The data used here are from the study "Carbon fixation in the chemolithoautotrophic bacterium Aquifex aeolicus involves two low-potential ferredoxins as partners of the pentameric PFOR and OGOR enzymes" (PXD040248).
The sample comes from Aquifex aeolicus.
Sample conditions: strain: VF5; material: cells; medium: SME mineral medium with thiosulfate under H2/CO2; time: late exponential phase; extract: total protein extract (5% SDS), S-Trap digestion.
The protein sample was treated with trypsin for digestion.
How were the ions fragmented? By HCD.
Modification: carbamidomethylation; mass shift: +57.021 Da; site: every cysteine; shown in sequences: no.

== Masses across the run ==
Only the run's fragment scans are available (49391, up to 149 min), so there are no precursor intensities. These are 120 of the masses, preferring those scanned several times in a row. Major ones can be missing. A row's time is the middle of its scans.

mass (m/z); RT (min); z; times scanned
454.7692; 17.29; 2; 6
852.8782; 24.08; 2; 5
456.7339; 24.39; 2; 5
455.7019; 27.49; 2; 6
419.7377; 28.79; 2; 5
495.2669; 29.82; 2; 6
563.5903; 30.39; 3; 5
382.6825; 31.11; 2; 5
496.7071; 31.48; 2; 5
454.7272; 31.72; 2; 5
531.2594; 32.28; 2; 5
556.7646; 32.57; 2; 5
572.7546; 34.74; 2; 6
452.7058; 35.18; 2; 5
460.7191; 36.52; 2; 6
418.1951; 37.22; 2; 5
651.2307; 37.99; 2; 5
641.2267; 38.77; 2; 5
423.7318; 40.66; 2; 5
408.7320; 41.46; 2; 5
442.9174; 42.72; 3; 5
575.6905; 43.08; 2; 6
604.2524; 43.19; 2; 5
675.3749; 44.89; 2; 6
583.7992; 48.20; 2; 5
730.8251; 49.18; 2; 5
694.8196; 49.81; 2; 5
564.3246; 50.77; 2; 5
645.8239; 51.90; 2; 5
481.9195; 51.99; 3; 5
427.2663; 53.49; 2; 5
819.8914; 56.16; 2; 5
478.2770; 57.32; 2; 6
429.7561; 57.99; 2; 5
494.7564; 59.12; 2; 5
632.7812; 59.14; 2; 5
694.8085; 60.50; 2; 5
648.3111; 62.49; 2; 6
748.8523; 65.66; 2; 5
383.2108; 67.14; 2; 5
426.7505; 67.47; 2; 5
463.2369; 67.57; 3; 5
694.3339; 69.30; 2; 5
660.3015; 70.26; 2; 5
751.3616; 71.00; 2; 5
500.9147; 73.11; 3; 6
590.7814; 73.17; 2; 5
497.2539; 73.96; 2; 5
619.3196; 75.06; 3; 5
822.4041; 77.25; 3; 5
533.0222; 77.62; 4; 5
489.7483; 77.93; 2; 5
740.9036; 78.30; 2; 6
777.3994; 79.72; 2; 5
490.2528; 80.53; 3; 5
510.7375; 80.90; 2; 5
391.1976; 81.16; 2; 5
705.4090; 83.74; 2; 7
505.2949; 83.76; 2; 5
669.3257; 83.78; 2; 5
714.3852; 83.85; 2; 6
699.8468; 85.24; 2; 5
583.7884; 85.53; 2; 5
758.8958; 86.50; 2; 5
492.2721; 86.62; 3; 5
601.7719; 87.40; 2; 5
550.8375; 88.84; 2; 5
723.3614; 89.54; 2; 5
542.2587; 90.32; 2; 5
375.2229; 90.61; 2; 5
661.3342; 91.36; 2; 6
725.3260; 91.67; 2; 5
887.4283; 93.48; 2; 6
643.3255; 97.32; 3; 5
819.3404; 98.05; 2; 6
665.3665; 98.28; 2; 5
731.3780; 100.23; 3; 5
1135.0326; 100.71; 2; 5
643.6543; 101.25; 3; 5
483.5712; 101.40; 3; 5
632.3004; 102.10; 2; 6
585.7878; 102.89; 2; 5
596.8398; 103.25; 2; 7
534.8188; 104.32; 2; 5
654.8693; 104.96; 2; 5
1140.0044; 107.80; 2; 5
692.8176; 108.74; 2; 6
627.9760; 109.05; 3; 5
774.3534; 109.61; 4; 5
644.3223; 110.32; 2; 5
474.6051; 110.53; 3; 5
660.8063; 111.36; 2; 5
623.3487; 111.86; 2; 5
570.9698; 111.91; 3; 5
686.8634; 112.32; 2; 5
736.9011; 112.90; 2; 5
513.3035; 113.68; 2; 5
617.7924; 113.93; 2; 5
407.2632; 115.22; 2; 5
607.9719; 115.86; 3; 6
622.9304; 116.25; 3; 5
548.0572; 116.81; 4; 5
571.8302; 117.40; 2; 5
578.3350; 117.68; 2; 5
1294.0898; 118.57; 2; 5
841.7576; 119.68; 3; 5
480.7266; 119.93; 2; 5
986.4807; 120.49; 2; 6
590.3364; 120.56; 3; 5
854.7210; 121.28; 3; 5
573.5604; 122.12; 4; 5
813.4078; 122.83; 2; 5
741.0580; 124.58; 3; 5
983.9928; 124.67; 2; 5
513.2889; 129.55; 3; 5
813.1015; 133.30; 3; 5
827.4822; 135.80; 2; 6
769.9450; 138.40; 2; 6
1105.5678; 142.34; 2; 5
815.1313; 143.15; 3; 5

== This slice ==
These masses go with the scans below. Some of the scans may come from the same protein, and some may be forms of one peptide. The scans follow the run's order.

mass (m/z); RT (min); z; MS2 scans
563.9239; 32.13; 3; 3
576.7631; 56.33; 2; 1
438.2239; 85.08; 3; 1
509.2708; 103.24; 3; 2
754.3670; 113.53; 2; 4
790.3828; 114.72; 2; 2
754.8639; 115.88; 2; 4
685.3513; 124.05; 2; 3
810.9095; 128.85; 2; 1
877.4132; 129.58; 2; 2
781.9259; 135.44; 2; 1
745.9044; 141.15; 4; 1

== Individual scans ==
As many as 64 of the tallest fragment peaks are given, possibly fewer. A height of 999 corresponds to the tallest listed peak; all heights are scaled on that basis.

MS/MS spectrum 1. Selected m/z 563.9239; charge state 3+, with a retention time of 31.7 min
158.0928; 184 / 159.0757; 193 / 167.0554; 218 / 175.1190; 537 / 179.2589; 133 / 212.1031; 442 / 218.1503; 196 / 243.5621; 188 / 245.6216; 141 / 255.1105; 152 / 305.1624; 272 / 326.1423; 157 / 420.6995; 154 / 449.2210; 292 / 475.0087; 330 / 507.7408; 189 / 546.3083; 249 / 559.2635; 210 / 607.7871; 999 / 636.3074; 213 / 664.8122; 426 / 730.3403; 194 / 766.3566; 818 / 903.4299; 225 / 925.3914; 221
Likeliest peptide: unassigned

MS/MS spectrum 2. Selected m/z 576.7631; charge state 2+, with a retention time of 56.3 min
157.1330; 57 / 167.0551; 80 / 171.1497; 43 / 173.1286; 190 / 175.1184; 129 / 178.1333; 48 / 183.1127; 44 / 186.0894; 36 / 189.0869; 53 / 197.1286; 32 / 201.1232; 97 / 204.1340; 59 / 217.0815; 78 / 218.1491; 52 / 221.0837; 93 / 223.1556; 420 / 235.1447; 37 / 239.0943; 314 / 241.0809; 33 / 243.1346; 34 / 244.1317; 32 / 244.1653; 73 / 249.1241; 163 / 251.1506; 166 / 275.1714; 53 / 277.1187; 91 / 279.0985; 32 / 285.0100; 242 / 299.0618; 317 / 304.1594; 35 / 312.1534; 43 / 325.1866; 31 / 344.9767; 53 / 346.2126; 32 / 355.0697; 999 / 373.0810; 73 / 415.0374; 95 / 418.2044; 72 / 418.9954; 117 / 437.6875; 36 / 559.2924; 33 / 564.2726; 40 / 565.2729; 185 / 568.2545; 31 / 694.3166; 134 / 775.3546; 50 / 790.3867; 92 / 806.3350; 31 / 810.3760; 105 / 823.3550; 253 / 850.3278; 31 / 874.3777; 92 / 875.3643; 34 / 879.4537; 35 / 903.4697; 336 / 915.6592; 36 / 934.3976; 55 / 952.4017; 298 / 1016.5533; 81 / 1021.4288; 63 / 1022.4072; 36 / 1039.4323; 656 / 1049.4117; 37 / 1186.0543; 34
Likeliest peptide: ISEEEFNER (prob. 99%)
From: Dihydroxy-acid dehydratase (ilvD, O67009)
Marked peaks: 173.1286 = a2 | 175.1184 = y1 | 183.1127 = b2-H2O | 201.1232 = b2 | 304.1594 = y2 | 312.1534 = b3-H2O | 418.2044 = y3 | 565.2729 = y4 | 568.2545 = parent-NH3++ | 694.3166 = y5 | 806.3350 = y6-NH3 | 823.3550 = y6 | 934.3976 = y7-H2O | 952.4017 = y7 | 1021.4288 = y8-H2O | 1022.4072 = y8-NH3 | 1039.4323 = y8

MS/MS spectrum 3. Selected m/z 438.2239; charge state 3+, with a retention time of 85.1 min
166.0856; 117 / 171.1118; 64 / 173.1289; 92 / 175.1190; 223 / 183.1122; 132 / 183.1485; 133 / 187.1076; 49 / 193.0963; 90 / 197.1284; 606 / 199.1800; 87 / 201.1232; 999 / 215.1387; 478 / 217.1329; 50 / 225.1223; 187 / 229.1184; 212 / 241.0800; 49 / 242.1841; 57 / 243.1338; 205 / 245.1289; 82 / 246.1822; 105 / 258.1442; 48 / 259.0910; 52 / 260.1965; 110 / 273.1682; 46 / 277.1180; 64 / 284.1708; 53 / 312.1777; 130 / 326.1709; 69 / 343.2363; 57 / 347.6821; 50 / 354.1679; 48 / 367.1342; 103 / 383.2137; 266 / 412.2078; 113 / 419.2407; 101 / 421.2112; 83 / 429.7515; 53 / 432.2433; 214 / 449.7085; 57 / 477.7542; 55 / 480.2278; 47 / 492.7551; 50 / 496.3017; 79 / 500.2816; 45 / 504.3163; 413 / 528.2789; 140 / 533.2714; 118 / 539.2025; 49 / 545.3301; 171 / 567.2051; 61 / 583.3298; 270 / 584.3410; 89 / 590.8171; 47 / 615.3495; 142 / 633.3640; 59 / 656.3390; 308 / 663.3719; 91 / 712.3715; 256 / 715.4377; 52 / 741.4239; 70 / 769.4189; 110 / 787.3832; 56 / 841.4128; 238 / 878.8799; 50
Likeliest peptide: no confident match
Several fragments fit a peptide of similar m/z: RLEEAGLLGEVK/3 at m/z 438.59, with 246.1822 = y2 | 432.2433 = y4 | 528.2789 = b4 | 545.3301 = y5 | 656.3390 = b6 | 715.4377 = y7 | 769.4189 = b7

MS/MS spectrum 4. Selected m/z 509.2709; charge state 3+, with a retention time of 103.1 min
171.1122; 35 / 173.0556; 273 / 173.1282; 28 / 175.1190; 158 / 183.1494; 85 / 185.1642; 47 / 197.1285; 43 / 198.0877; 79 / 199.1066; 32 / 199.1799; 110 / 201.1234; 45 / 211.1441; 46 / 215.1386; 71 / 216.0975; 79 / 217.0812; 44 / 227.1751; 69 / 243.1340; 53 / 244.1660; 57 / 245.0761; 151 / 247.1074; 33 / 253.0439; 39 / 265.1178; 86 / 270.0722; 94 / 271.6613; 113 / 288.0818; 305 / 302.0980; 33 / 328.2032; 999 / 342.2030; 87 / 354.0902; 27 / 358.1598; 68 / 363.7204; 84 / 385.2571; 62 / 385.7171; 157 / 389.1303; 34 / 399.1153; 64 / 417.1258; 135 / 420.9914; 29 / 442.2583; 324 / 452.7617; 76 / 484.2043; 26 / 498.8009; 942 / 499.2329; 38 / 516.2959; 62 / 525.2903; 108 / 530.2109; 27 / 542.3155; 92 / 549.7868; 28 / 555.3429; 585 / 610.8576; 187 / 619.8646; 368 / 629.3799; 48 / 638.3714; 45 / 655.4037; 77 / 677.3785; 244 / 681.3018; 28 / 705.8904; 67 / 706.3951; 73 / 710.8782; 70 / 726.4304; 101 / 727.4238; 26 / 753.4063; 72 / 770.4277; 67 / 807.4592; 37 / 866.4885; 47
Likeliest peptide: DGDEILIDIPNRR (prob. 99%)
From: Dihydroxy-acid dehydratase (ilvD, O67009)
Marked peaks: 173.0556 = b2 | 175.1190 = y1 | 183.1494 = int IP-CO | 199.1799 = int IL-CO | 211.1441 = int IP | 215.1386 = int EI-CO | 217.0812 = int DE-CO | 227.1751 = int IL | 243.1340 = int EI | 245.0761 = int DE | 270.0722 = b3-H2O | 271.6613 = y4++ | 288.0818 = b3 | 302.0980 = int GDE | 328.2032 = y5++ | 342.2030 = int LID | 358.1598 = int DEI | 385.7171 = y6++ | 389.1303 = a4 | 399.1153 = b4-H2O | 417.1258 = b4 | 442.2583 = y7++ | 498.8009 = y8++ | 525.2903 = y4-NH3 | 530.2109 = b5 | 542.3155 = y4 | 555.3429 = y9++ | 610.8576 = y10-H2O++ | 619.8646 = y10++ | 638.3714 = y5-NH3 | 655.4037 = y5 | 677.3785 = y11++ | 705.8904 = y12++ | 706.3951 = y12++ iso1 | 753.4063 = y6-NH3 | 770.4277 = y6 | 866.4885 = y7-NH3

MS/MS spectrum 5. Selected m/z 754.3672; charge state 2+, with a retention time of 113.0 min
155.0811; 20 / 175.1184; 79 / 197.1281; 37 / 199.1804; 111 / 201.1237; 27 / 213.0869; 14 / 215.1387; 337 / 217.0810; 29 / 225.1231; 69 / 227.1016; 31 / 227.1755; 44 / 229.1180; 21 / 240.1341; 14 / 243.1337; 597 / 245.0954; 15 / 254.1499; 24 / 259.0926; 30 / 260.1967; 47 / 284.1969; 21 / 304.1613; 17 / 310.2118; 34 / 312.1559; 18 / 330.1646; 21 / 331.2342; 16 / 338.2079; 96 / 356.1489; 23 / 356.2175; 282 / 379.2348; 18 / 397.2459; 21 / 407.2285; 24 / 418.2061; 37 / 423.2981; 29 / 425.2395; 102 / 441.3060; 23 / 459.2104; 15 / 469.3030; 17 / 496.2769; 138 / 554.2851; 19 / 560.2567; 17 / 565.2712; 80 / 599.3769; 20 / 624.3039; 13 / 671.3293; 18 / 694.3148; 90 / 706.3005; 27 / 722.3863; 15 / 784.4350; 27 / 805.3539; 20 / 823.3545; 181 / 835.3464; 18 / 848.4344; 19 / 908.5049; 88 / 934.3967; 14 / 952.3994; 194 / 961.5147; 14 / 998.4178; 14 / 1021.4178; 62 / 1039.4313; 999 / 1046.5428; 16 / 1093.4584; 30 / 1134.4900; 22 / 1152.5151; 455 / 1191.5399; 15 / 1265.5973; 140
Against scan 2, the neutral mass is about 355.21 Da heavier. Recurring here: scan 2's y1, y2, y3, y4, y5, y6, y7 and y8.
Likeliest peptide: ELLISEEEFNER (prob. 99%)
From: Dihydroxy-acid dehydratase (ilvD, O67009)
Marked peaks: 175.1184 = y1 | 199.1804 = int LL-CO | 201.1237 = int IS | 215.1387 = a2 | 217.0810 = int SE | 225.1231 = b2-H2O | 227.1755 = int LL | 243.1337 = b2 | 259.0926 = int EE | 304.1613 = y2 | 312.1559 = int ISE-H2O | 330.1646 = int ISE | 338.2079 = b3-H2O | 356.2175 = b3 | 418.2061 = y3 | 441.3060 = a4 | 459.2104 = int ISEE | 469.3030 = b4 | 565.2712 = y4 | 624.3039 = y10-H2O++ | 694.3148 = y5 | 805.3539 = y6-H2O | 823.3545 = y6 | 934.3967 = y7-H2O | 952.3994 = y7 | 1021.4178 = y8-H2O | 1039.4313 = y8 | 1152.5151 = y9 | 1265.5973 = y10

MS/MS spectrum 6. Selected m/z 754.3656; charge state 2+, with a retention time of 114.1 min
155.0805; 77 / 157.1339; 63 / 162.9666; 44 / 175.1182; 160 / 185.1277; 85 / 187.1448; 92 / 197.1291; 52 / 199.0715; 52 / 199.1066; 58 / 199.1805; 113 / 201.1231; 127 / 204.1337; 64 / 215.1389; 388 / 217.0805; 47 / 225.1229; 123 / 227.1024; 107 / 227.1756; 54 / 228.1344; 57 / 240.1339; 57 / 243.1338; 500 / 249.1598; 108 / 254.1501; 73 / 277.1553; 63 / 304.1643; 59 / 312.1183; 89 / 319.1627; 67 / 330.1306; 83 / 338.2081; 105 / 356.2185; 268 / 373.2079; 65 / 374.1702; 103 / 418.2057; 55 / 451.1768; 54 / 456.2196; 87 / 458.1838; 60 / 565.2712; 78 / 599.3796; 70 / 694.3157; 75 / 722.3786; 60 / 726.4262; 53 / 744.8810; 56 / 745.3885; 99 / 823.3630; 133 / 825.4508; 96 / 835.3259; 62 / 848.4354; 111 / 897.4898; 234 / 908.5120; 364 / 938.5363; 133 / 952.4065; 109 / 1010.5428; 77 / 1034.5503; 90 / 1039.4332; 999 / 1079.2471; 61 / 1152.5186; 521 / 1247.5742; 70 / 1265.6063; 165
The same precursor as scan 5. Recurring here: that scan's y3, y4, y5, y6, y7, y8, y9 and y10.
Likeliest peptide: ELLISEEEFNER (prob. 99%)
From: Dihydroxy-acid dehydratase (ilvD, O67009)
Marked peaks: 175.1182 = y1 | 199.0715 = int SE-H2O | 199.1805 = int LL-CO | 201.1231 = int IS | 215.1389 = a2 | 217.0805 = int SE | 225.1229 = b2-H2O | 227.1756 = int LL | 243.1338 = b2 | 304.1643 = y2 | 338.2081 = b3-H2O | 356.2185 = b3 | 418.2057 = y3 | 565.2712 = y4 | 694.3157 = y5 | 823.3630 = y6 | 952.4065 = y7 | 1039.4332 = y8 | 1152.5186 = y9 | 1247.5742 = y10-H2O | 1265.6063 = y10

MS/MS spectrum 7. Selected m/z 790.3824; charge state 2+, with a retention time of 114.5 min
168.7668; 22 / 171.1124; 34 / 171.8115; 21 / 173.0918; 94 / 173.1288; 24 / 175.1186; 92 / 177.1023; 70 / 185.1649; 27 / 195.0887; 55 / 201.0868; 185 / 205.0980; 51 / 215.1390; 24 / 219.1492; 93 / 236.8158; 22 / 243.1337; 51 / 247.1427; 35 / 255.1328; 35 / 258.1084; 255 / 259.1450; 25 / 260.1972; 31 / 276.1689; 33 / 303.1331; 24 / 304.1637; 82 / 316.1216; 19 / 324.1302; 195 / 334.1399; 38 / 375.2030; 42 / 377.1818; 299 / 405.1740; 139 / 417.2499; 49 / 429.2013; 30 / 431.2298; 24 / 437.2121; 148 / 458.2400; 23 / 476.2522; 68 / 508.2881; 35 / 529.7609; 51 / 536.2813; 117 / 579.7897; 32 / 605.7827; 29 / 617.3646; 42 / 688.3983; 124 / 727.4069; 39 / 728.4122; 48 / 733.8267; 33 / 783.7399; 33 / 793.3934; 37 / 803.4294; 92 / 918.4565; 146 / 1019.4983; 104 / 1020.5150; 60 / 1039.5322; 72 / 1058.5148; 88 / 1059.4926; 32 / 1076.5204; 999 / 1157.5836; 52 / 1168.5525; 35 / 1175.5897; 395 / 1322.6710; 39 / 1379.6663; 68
Likeliest peptide: AEGFVGTDDASLLER (prob. 99%)
From: 2-C-methyl-D-erythritol 4-phosphate cytidylyltransferase (ispD, O67343)
Marked peaks: 173.0918 = a2 | 175.1186 = y1 | 177.1023 = int GF-CO | 201.0868 = b2 | 205.0980 = int GF | 215.1390 = int LE-CO | 219.1492 = int FV-CO | 243.1337 = int LE | 247.1427 = int FV | 258.1084 = b3 | 304.1637 = y2 | 334.1399 = int EGF | 377.1818 = a4 | 405.1740 = b4 | 417.2499 = y3 | 529.7609 = y10-H2O++ | 579.7897 = y11-NH3++ | 617.3646 = y5 | 688.3983 = y6 | 803.4294 = y7 | 918.4565 = y8 | 1019.4983 = y9 | 1058.5148 = y10-H2O | 1059.4926 = y10-NH3 | 1076.5204 = y10 | 1157.5836 = y11-H2O | 1175.5897 = y11 | 1322.6710 = y12 | 1379.6663 = y13

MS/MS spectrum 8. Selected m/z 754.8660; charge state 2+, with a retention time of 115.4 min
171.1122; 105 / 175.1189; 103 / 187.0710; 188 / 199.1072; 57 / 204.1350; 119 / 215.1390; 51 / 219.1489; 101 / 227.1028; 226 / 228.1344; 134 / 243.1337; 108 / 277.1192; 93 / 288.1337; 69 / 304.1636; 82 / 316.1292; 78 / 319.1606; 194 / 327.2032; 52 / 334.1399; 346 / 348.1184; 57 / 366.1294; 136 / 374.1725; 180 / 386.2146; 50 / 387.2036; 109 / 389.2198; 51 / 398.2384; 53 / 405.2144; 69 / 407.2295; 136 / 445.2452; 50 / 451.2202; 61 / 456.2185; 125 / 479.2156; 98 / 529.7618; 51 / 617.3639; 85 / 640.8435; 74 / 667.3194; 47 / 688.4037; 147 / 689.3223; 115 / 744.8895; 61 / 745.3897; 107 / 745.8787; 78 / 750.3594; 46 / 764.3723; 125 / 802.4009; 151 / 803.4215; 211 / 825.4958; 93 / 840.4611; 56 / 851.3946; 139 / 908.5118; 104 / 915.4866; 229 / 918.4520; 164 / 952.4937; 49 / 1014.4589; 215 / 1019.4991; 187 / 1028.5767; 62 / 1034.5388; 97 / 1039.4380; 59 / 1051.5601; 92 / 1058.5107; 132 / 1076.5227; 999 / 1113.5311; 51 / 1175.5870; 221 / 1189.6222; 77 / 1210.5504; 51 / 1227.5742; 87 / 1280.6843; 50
Relative to scan 7, this peptide measures about 71.03 Da lighter. Recurring here: scan 7's y2, y5, y6, y7, y8, y9, y10 and y11. Shifted by that mass: scan 7's b3 to 187.0710 (b2 here), b4 to 334.1399 (b3 here).
Likeliest peptide: EGFVGTDDASLLER (prob. 99%)
From: 2-C-methyl-D-erythritol 4-phosphate cytidylyltransferase (ispD, O67343)
Marked peaks: 175.1189 = y1 | 187.0710 = b2 | 304.1636 = y2 | 316.1292 = b3-H2O | 334.1399 = b3 | 405.2144 = int FVGT | 451.2202 = y8-NH3++ | 529.7618 = y10-H2O++ | 617.3639 = y5 | 688.4037 = y6 | 803.4215 = y7 | 918.4520 = y8 | 1019.4991 = y9 | 1058.5107 = y10-H2O | 1076.5227 = y10 | 1175.5870 = y11

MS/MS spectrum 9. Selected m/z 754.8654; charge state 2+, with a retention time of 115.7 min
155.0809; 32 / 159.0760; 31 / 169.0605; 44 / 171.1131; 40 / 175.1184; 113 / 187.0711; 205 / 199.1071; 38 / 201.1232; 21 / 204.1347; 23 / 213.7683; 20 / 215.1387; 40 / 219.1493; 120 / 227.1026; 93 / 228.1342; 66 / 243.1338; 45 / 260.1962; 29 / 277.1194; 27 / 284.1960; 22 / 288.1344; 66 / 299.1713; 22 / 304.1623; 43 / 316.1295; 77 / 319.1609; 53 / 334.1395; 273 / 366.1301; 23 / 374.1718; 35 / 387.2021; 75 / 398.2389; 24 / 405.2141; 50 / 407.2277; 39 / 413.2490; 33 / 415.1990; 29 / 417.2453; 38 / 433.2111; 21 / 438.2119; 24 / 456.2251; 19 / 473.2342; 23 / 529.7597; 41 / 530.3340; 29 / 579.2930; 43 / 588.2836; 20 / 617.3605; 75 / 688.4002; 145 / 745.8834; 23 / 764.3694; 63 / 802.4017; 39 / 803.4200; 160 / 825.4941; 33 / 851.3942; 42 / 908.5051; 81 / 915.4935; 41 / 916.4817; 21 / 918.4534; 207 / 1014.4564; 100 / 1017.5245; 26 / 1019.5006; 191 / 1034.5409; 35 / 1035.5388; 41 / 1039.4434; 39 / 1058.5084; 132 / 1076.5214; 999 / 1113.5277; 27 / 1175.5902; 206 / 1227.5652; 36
Same precursor as scan 8 and at about the same time. The peaks in common include scan 8's y2, y5, y6, y7, y8, y9, y10 and y11.
Likeliest peptide: EGFVGTDDASLLER (prob. 99%)
From: 2-C-methyl-D-erythritol 4-phosphate cytidylyltransferase (ispD, O67343)
Marked peaks: 159.0760 = a2 | 169.0605 = b2-H2O | 175.1184 = y1 | 187.0711 = b2 | 201.1232 = int SL | 215.1387 = int LE-CO | 243.1338 = int LE | 304.1623 = y2 | 316.1295 = b3-H2O | 334.1395 = b3 | 405.2141 = a4 | 415.1990 = b4-H2O | 417.2453 = y3 | 433.2111 = b4 | 529.7597 = y10-H2O++ | 530.3340 = y4 | 579.2930 = y11-H2O++ | 617.3605 = y5 | 688.4002 = y6 | 803.4200 = y7 | 918.4534 = y8 | 1019.5006 = y9 | 1058.5084 = y10-H2O | 1076.5214 = y10 | 1175.5902 = y11

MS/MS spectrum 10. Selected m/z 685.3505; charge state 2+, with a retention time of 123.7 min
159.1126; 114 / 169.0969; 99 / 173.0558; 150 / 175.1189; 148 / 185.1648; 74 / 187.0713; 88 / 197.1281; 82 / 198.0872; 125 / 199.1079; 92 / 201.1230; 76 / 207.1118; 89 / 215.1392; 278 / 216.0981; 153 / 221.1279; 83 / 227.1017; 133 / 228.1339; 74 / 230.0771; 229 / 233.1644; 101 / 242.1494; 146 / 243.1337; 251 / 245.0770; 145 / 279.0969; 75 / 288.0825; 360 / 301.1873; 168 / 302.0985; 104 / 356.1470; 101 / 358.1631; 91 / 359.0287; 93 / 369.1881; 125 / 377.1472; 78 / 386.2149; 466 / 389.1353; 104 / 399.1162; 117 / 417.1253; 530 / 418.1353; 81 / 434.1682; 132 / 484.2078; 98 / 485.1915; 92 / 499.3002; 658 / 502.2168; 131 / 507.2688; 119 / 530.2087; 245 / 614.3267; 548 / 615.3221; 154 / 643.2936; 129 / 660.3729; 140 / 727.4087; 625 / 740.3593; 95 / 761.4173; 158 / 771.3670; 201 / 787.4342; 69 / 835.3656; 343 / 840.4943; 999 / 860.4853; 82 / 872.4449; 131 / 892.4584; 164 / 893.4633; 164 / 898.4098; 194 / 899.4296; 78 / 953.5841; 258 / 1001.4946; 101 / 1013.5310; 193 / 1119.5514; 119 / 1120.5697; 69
Compared with scan 4, the neutral mass is about 156.10 Da lighter. Shared peaks include scan 4's b2, b3, b4, b5 and y1. Moved by the same mass: that scan's y4 to 386.2149 (y3 here), y5 to 499.3002 (y4 here), y6 to 614.3267 (y5 here).
Likeliest peptide: DGDEILIDIPNR (prob. 99%)
From: Dihydroxy-acid dehydratase (ilvD, O67009)
Marked peaks: 173.0558 = b2 | 175.1189 = y1 | 215.1392 = int EI-CO | 243.1337 = int EI | 245.0770 = int DE | 288.0825 = b3 | 302.0985 = int GDE | 358.1631 = int DEI | 369.1881 = y3-NH3 | 386.2149 = y3 | 399.1162 = b4-H2O | 417.1253 = b4 | 499.3002 = y4 | 502.2168 = a5 | 530.2087 = b5 | 614.3267 = y5 | 643.2936 = b6 | 727.4087 = y6 | 840.4943 = y7 | 953.5841 = y8

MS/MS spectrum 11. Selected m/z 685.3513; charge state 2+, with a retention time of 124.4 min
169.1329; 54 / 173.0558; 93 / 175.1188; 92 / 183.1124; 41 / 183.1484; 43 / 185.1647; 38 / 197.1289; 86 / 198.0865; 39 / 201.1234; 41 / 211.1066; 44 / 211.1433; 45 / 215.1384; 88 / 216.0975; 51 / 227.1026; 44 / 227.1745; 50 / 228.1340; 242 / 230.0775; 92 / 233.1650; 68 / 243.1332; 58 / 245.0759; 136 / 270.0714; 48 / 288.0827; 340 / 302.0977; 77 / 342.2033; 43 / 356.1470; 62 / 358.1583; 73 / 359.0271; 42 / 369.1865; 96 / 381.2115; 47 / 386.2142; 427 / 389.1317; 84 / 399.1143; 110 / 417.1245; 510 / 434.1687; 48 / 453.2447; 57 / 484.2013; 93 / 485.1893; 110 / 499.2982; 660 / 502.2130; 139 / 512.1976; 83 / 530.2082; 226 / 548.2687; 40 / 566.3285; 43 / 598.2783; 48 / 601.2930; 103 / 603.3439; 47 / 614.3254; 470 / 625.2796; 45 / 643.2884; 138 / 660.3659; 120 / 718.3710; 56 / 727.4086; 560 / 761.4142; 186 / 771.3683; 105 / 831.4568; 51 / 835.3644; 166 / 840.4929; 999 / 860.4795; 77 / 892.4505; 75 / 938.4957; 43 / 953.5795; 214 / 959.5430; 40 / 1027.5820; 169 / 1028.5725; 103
The same precursor as scan 10. Recurring here: scan 10's b6, y1, y3, y4, y5, y6, y7 and y8.
Likeliest peptide: DGDEILIDIPNR (prob. 99%)
From: Dihydroxy-acid dehydratase (ilvD, O67009)
Marked peaks: 173.0558 = b2 | 175.1188 = y1 | 183.1484 = int IP-CO | 211.1433 = int IP | 215.1384 = int EI-CO | 227.1745 = int IL | 243.1332 = int EI | 245.0759 = int DE | 270.0714 = b3-H2O | 288.0827 = b3 | 302.0977 = int GDE | 342.2033 = int LID | 358.1583 = int DEI | 369.1865 = y3-NH3 | 386.2142 = y3 | 389.1317 = a4 | 399.1143 = b4-H2O | 417.1245 = b4 | 499.2982 = y4 | 502.2130 = a5 | 512.1976 = b5-H2O | 530.2082 = b5 | 614.3254 = y5 | 625.2796 = b6-H2O | 643.2884 = b6 | 727.4086 = y6 | 840.4929 = y7 | 953.5795 = y8

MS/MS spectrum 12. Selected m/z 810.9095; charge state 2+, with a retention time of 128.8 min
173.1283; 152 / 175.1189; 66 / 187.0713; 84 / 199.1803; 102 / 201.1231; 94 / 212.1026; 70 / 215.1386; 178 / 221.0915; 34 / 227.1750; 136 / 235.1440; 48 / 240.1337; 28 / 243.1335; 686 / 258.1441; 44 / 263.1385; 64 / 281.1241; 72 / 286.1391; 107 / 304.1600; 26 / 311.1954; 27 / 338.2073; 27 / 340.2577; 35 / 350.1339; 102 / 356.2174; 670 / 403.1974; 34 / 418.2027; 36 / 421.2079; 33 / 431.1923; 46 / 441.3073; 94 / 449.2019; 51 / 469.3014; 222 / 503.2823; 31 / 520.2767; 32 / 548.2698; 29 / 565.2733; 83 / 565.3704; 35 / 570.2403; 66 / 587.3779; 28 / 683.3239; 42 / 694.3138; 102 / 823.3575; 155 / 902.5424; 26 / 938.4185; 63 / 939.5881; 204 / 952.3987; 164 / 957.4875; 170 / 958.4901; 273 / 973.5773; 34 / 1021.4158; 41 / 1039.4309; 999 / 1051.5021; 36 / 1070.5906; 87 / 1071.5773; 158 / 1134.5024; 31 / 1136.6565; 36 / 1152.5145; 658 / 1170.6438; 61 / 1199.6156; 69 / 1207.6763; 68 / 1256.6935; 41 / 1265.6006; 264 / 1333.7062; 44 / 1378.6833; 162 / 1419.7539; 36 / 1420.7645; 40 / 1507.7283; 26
Compared with scan 5, the neutral mass is about 113.08 Da heavier. Recurring here: scan 5's y3, y4, y5, y6, y7, y8, y9 and y10. Shifted by that mass: that scan's b2 to 356.2174 (b3 here), b3 to 469.3014 (b4 here).
Likeliest peptide: IELLISEEEFNER (prob. 99%)
From: Dihydroxy-acid dehydratase (ilvD, O67009)
Marked peaks: 173.1283 = int IS-CO | 175.1189 = y1 | 199.1803 = int LL-CO | 201.1231 = int IS | 215.1386 = a2 | 227.1750 = int LL | 243.1335 = b2 | 304.1600 = y2 | 338.2073 = b3-H2O | 340.2577 = int LLI | 356.2174 = b3 | 418.2027 = y3 | 441.3073 = a4 | 469.3014 = b4 | 565.2733 = y4 | 694.3138 = y5 | 823.3575 = y6 | 952.3987 = y7 | 1021.4158 = y8-H2O | 1039.4309 = y8 | 1134.5024 = y9-H2O | 1152.5145 = y9 | 1265.6006 = y10 | 1378.6833 = y11 | 1507.7283 = y12

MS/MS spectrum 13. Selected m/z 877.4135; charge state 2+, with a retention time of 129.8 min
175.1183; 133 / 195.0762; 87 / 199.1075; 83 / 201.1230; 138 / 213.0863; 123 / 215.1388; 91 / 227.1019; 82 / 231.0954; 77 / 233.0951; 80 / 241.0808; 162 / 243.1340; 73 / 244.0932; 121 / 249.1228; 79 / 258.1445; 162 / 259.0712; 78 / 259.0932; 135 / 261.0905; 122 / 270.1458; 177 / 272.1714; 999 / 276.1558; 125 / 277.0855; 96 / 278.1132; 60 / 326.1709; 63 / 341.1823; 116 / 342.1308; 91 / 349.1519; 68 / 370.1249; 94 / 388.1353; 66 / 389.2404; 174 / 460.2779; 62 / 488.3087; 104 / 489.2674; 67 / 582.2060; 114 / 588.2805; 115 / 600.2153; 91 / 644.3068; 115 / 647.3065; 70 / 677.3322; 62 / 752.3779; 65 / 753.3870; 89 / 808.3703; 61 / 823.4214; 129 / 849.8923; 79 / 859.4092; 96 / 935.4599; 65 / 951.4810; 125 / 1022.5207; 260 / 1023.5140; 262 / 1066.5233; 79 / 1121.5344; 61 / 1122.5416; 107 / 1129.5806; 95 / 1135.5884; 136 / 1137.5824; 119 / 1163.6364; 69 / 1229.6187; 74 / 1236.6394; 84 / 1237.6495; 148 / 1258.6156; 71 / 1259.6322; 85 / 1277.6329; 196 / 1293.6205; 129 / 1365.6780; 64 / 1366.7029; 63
Likeliest peptide: EM[Oxidation]LSPTSAIMGMGLGDK (prob. 60%) / EMLSPTSAIM[Oxidation]GMGLGDK (prob. 25%)
Localization is not certain.
From: Dihydroxy-acid dehydratase (ilvD, O67009)
Marked peaks (first sequence): 213.0863 = b2-CH4SO | 277.0855 = b2 | 326.1709 = b3-CH4SO | 489.2674 = y5 | 677.3322 = y7 | 808.3703 = y8 | 1277.6329 = y13

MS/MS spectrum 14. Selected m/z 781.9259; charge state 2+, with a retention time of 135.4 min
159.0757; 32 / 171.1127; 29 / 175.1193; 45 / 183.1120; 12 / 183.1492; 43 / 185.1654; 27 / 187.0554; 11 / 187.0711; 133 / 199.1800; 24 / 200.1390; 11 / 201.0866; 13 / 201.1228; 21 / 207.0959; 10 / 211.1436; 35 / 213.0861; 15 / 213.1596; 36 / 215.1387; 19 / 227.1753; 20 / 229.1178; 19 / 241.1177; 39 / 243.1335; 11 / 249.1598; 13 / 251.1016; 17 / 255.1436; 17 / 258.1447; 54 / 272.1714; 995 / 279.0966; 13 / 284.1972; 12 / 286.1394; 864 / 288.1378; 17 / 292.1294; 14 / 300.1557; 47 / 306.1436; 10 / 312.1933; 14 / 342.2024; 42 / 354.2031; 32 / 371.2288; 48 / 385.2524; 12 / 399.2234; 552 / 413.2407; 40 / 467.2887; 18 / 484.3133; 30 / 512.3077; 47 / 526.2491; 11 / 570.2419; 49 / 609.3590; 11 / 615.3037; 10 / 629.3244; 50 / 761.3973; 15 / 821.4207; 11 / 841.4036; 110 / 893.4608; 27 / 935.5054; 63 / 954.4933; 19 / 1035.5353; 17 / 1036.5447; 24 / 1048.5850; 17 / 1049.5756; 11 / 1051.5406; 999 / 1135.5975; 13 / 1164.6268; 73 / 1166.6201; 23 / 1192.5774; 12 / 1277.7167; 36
Likeliest peptide: DAVLIPIPDEIDPR (prob. 99%)
From: Putative sulfur carrier protein aq_1421 (aq_1421, O67415)
Marked peaks: 159.0757 = a2 | 171.1127 = int AV | 175.1193 = y1 | 183.1492 = int IP-CO | 185.1654 = int VL-CO | 187.0711 = b2 | 199.1800 = int LI-CO | 201.1228 = int ID-CO | 211.1436 = int IP | 213.0861 = int PD | 213.1596 = int VL | 215.1387 = int EI-CO | 227.1753 = int LI | 229.1178 = int ID | 243.1335 = int EI | 255.1436 = y2-NH3 | 258.1447 = a3 | 272.1714 = y2 | 284.1972 = int AVL | 286.1394 = b3 | 371.2288 = a4 | 399.2234 = b4 | 484.3133 = a5 | 512.3077 = b5 | 570.2419 = int PDEID | 609.3590 = b6 | 629.3244 = y5 | 841.4036 = y7 | 954.4933 = y8 | 1051.5406 = y9 | 1164.6268 = y10 | 1277.7167 = y11

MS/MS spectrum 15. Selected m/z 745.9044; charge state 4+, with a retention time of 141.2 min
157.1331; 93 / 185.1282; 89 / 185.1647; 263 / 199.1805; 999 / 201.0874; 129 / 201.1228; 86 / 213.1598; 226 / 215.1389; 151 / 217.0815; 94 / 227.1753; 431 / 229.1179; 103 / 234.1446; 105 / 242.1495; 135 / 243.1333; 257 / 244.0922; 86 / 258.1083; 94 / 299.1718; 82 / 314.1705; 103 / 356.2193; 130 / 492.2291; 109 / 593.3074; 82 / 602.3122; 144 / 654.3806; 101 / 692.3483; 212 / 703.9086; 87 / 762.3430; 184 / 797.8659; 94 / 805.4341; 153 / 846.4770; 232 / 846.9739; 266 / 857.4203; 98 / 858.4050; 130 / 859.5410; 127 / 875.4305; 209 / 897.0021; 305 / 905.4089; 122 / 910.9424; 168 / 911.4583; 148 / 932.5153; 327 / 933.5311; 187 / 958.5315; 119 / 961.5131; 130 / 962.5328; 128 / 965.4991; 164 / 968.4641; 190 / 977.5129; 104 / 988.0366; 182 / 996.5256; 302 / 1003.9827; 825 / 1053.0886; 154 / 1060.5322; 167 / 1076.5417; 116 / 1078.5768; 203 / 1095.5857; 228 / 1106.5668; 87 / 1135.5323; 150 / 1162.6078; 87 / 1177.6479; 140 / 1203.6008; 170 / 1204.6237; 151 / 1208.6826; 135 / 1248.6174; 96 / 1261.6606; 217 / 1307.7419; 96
Likeliest peptide: QDSVFNALLQATGDIVVIHDSARPLATK selected as M+1 (prob. 90%)
From: 2-C-methyl-D-erythritol 4-phosphate cytidylyltransferase (ispD, O67343)
Marked peaks: 244.0922 = b2 | 299.1718 = int NAL | 654.3806 = y12++ | 703.9086 = y13++ | 762.3430 = b7 | 846.4770 = y16++ | 846.9739 = y16++ iso1 | 857.4203 = b8-H2O | 858.4050 = b8-NH3 | 875.4305 = b8 | 897.0021 = y17++ | 932.5153 = y18++ | 958.5315 = y9 | 988.0366 = y19-NH3++ | 1053.0886 = y20++ | 1060.5322 = b20-NH3++ | 1078.5768 = y10-NH3 | 1095.5857 = y10 | 1208.6826 = y11 | 1307.7419 = y12

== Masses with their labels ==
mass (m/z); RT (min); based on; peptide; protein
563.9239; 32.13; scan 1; not assigned; -
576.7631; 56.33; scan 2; ISEEEFNER; ilvD
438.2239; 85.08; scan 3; not assigned; -
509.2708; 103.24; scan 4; DGDEILIDIPNRR; ilvD
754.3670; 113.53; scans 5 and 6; ELLISEEEFNER; ilvD
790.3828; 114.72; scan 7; AEGFVGTDDASLLER; ispD
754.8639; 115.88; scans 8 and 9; EGFVGTDDASLLER; ispD
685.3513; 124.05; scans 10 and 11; DGDEILIDIPNR; ilvD
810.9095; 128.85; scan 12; IELLISEEEFNER; ilvD
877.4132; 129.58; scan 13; EM[Oxidation]LSPTSAIMGMGLGDK (site uncertain); ilvD
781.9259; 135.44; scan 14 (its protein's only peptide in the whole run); DAVLIPIPDEIDPR; aq_1421 (rests on one peptide)
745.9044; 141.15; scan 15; QDSVFNALLQATGDIVVIHDSARPLATK selected as M+1; ispD

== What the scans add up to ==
- Scans 2, 4, 5, 6, 10, 11, 12 and 13: 6 peptides of Dihydroxy-acid dehydratase (ilvD, O67009). These scans cover residues 444-460 and 496-521 of its 555 residues.
- Scans 7, 8, 9 and 15: 3 peptides of 2-C-methyl-D-erythritol 4-phosphate cytidylyltransferase (ispD, O67343). These scans cover residues 72-99 and 164-178 of its 213 residues.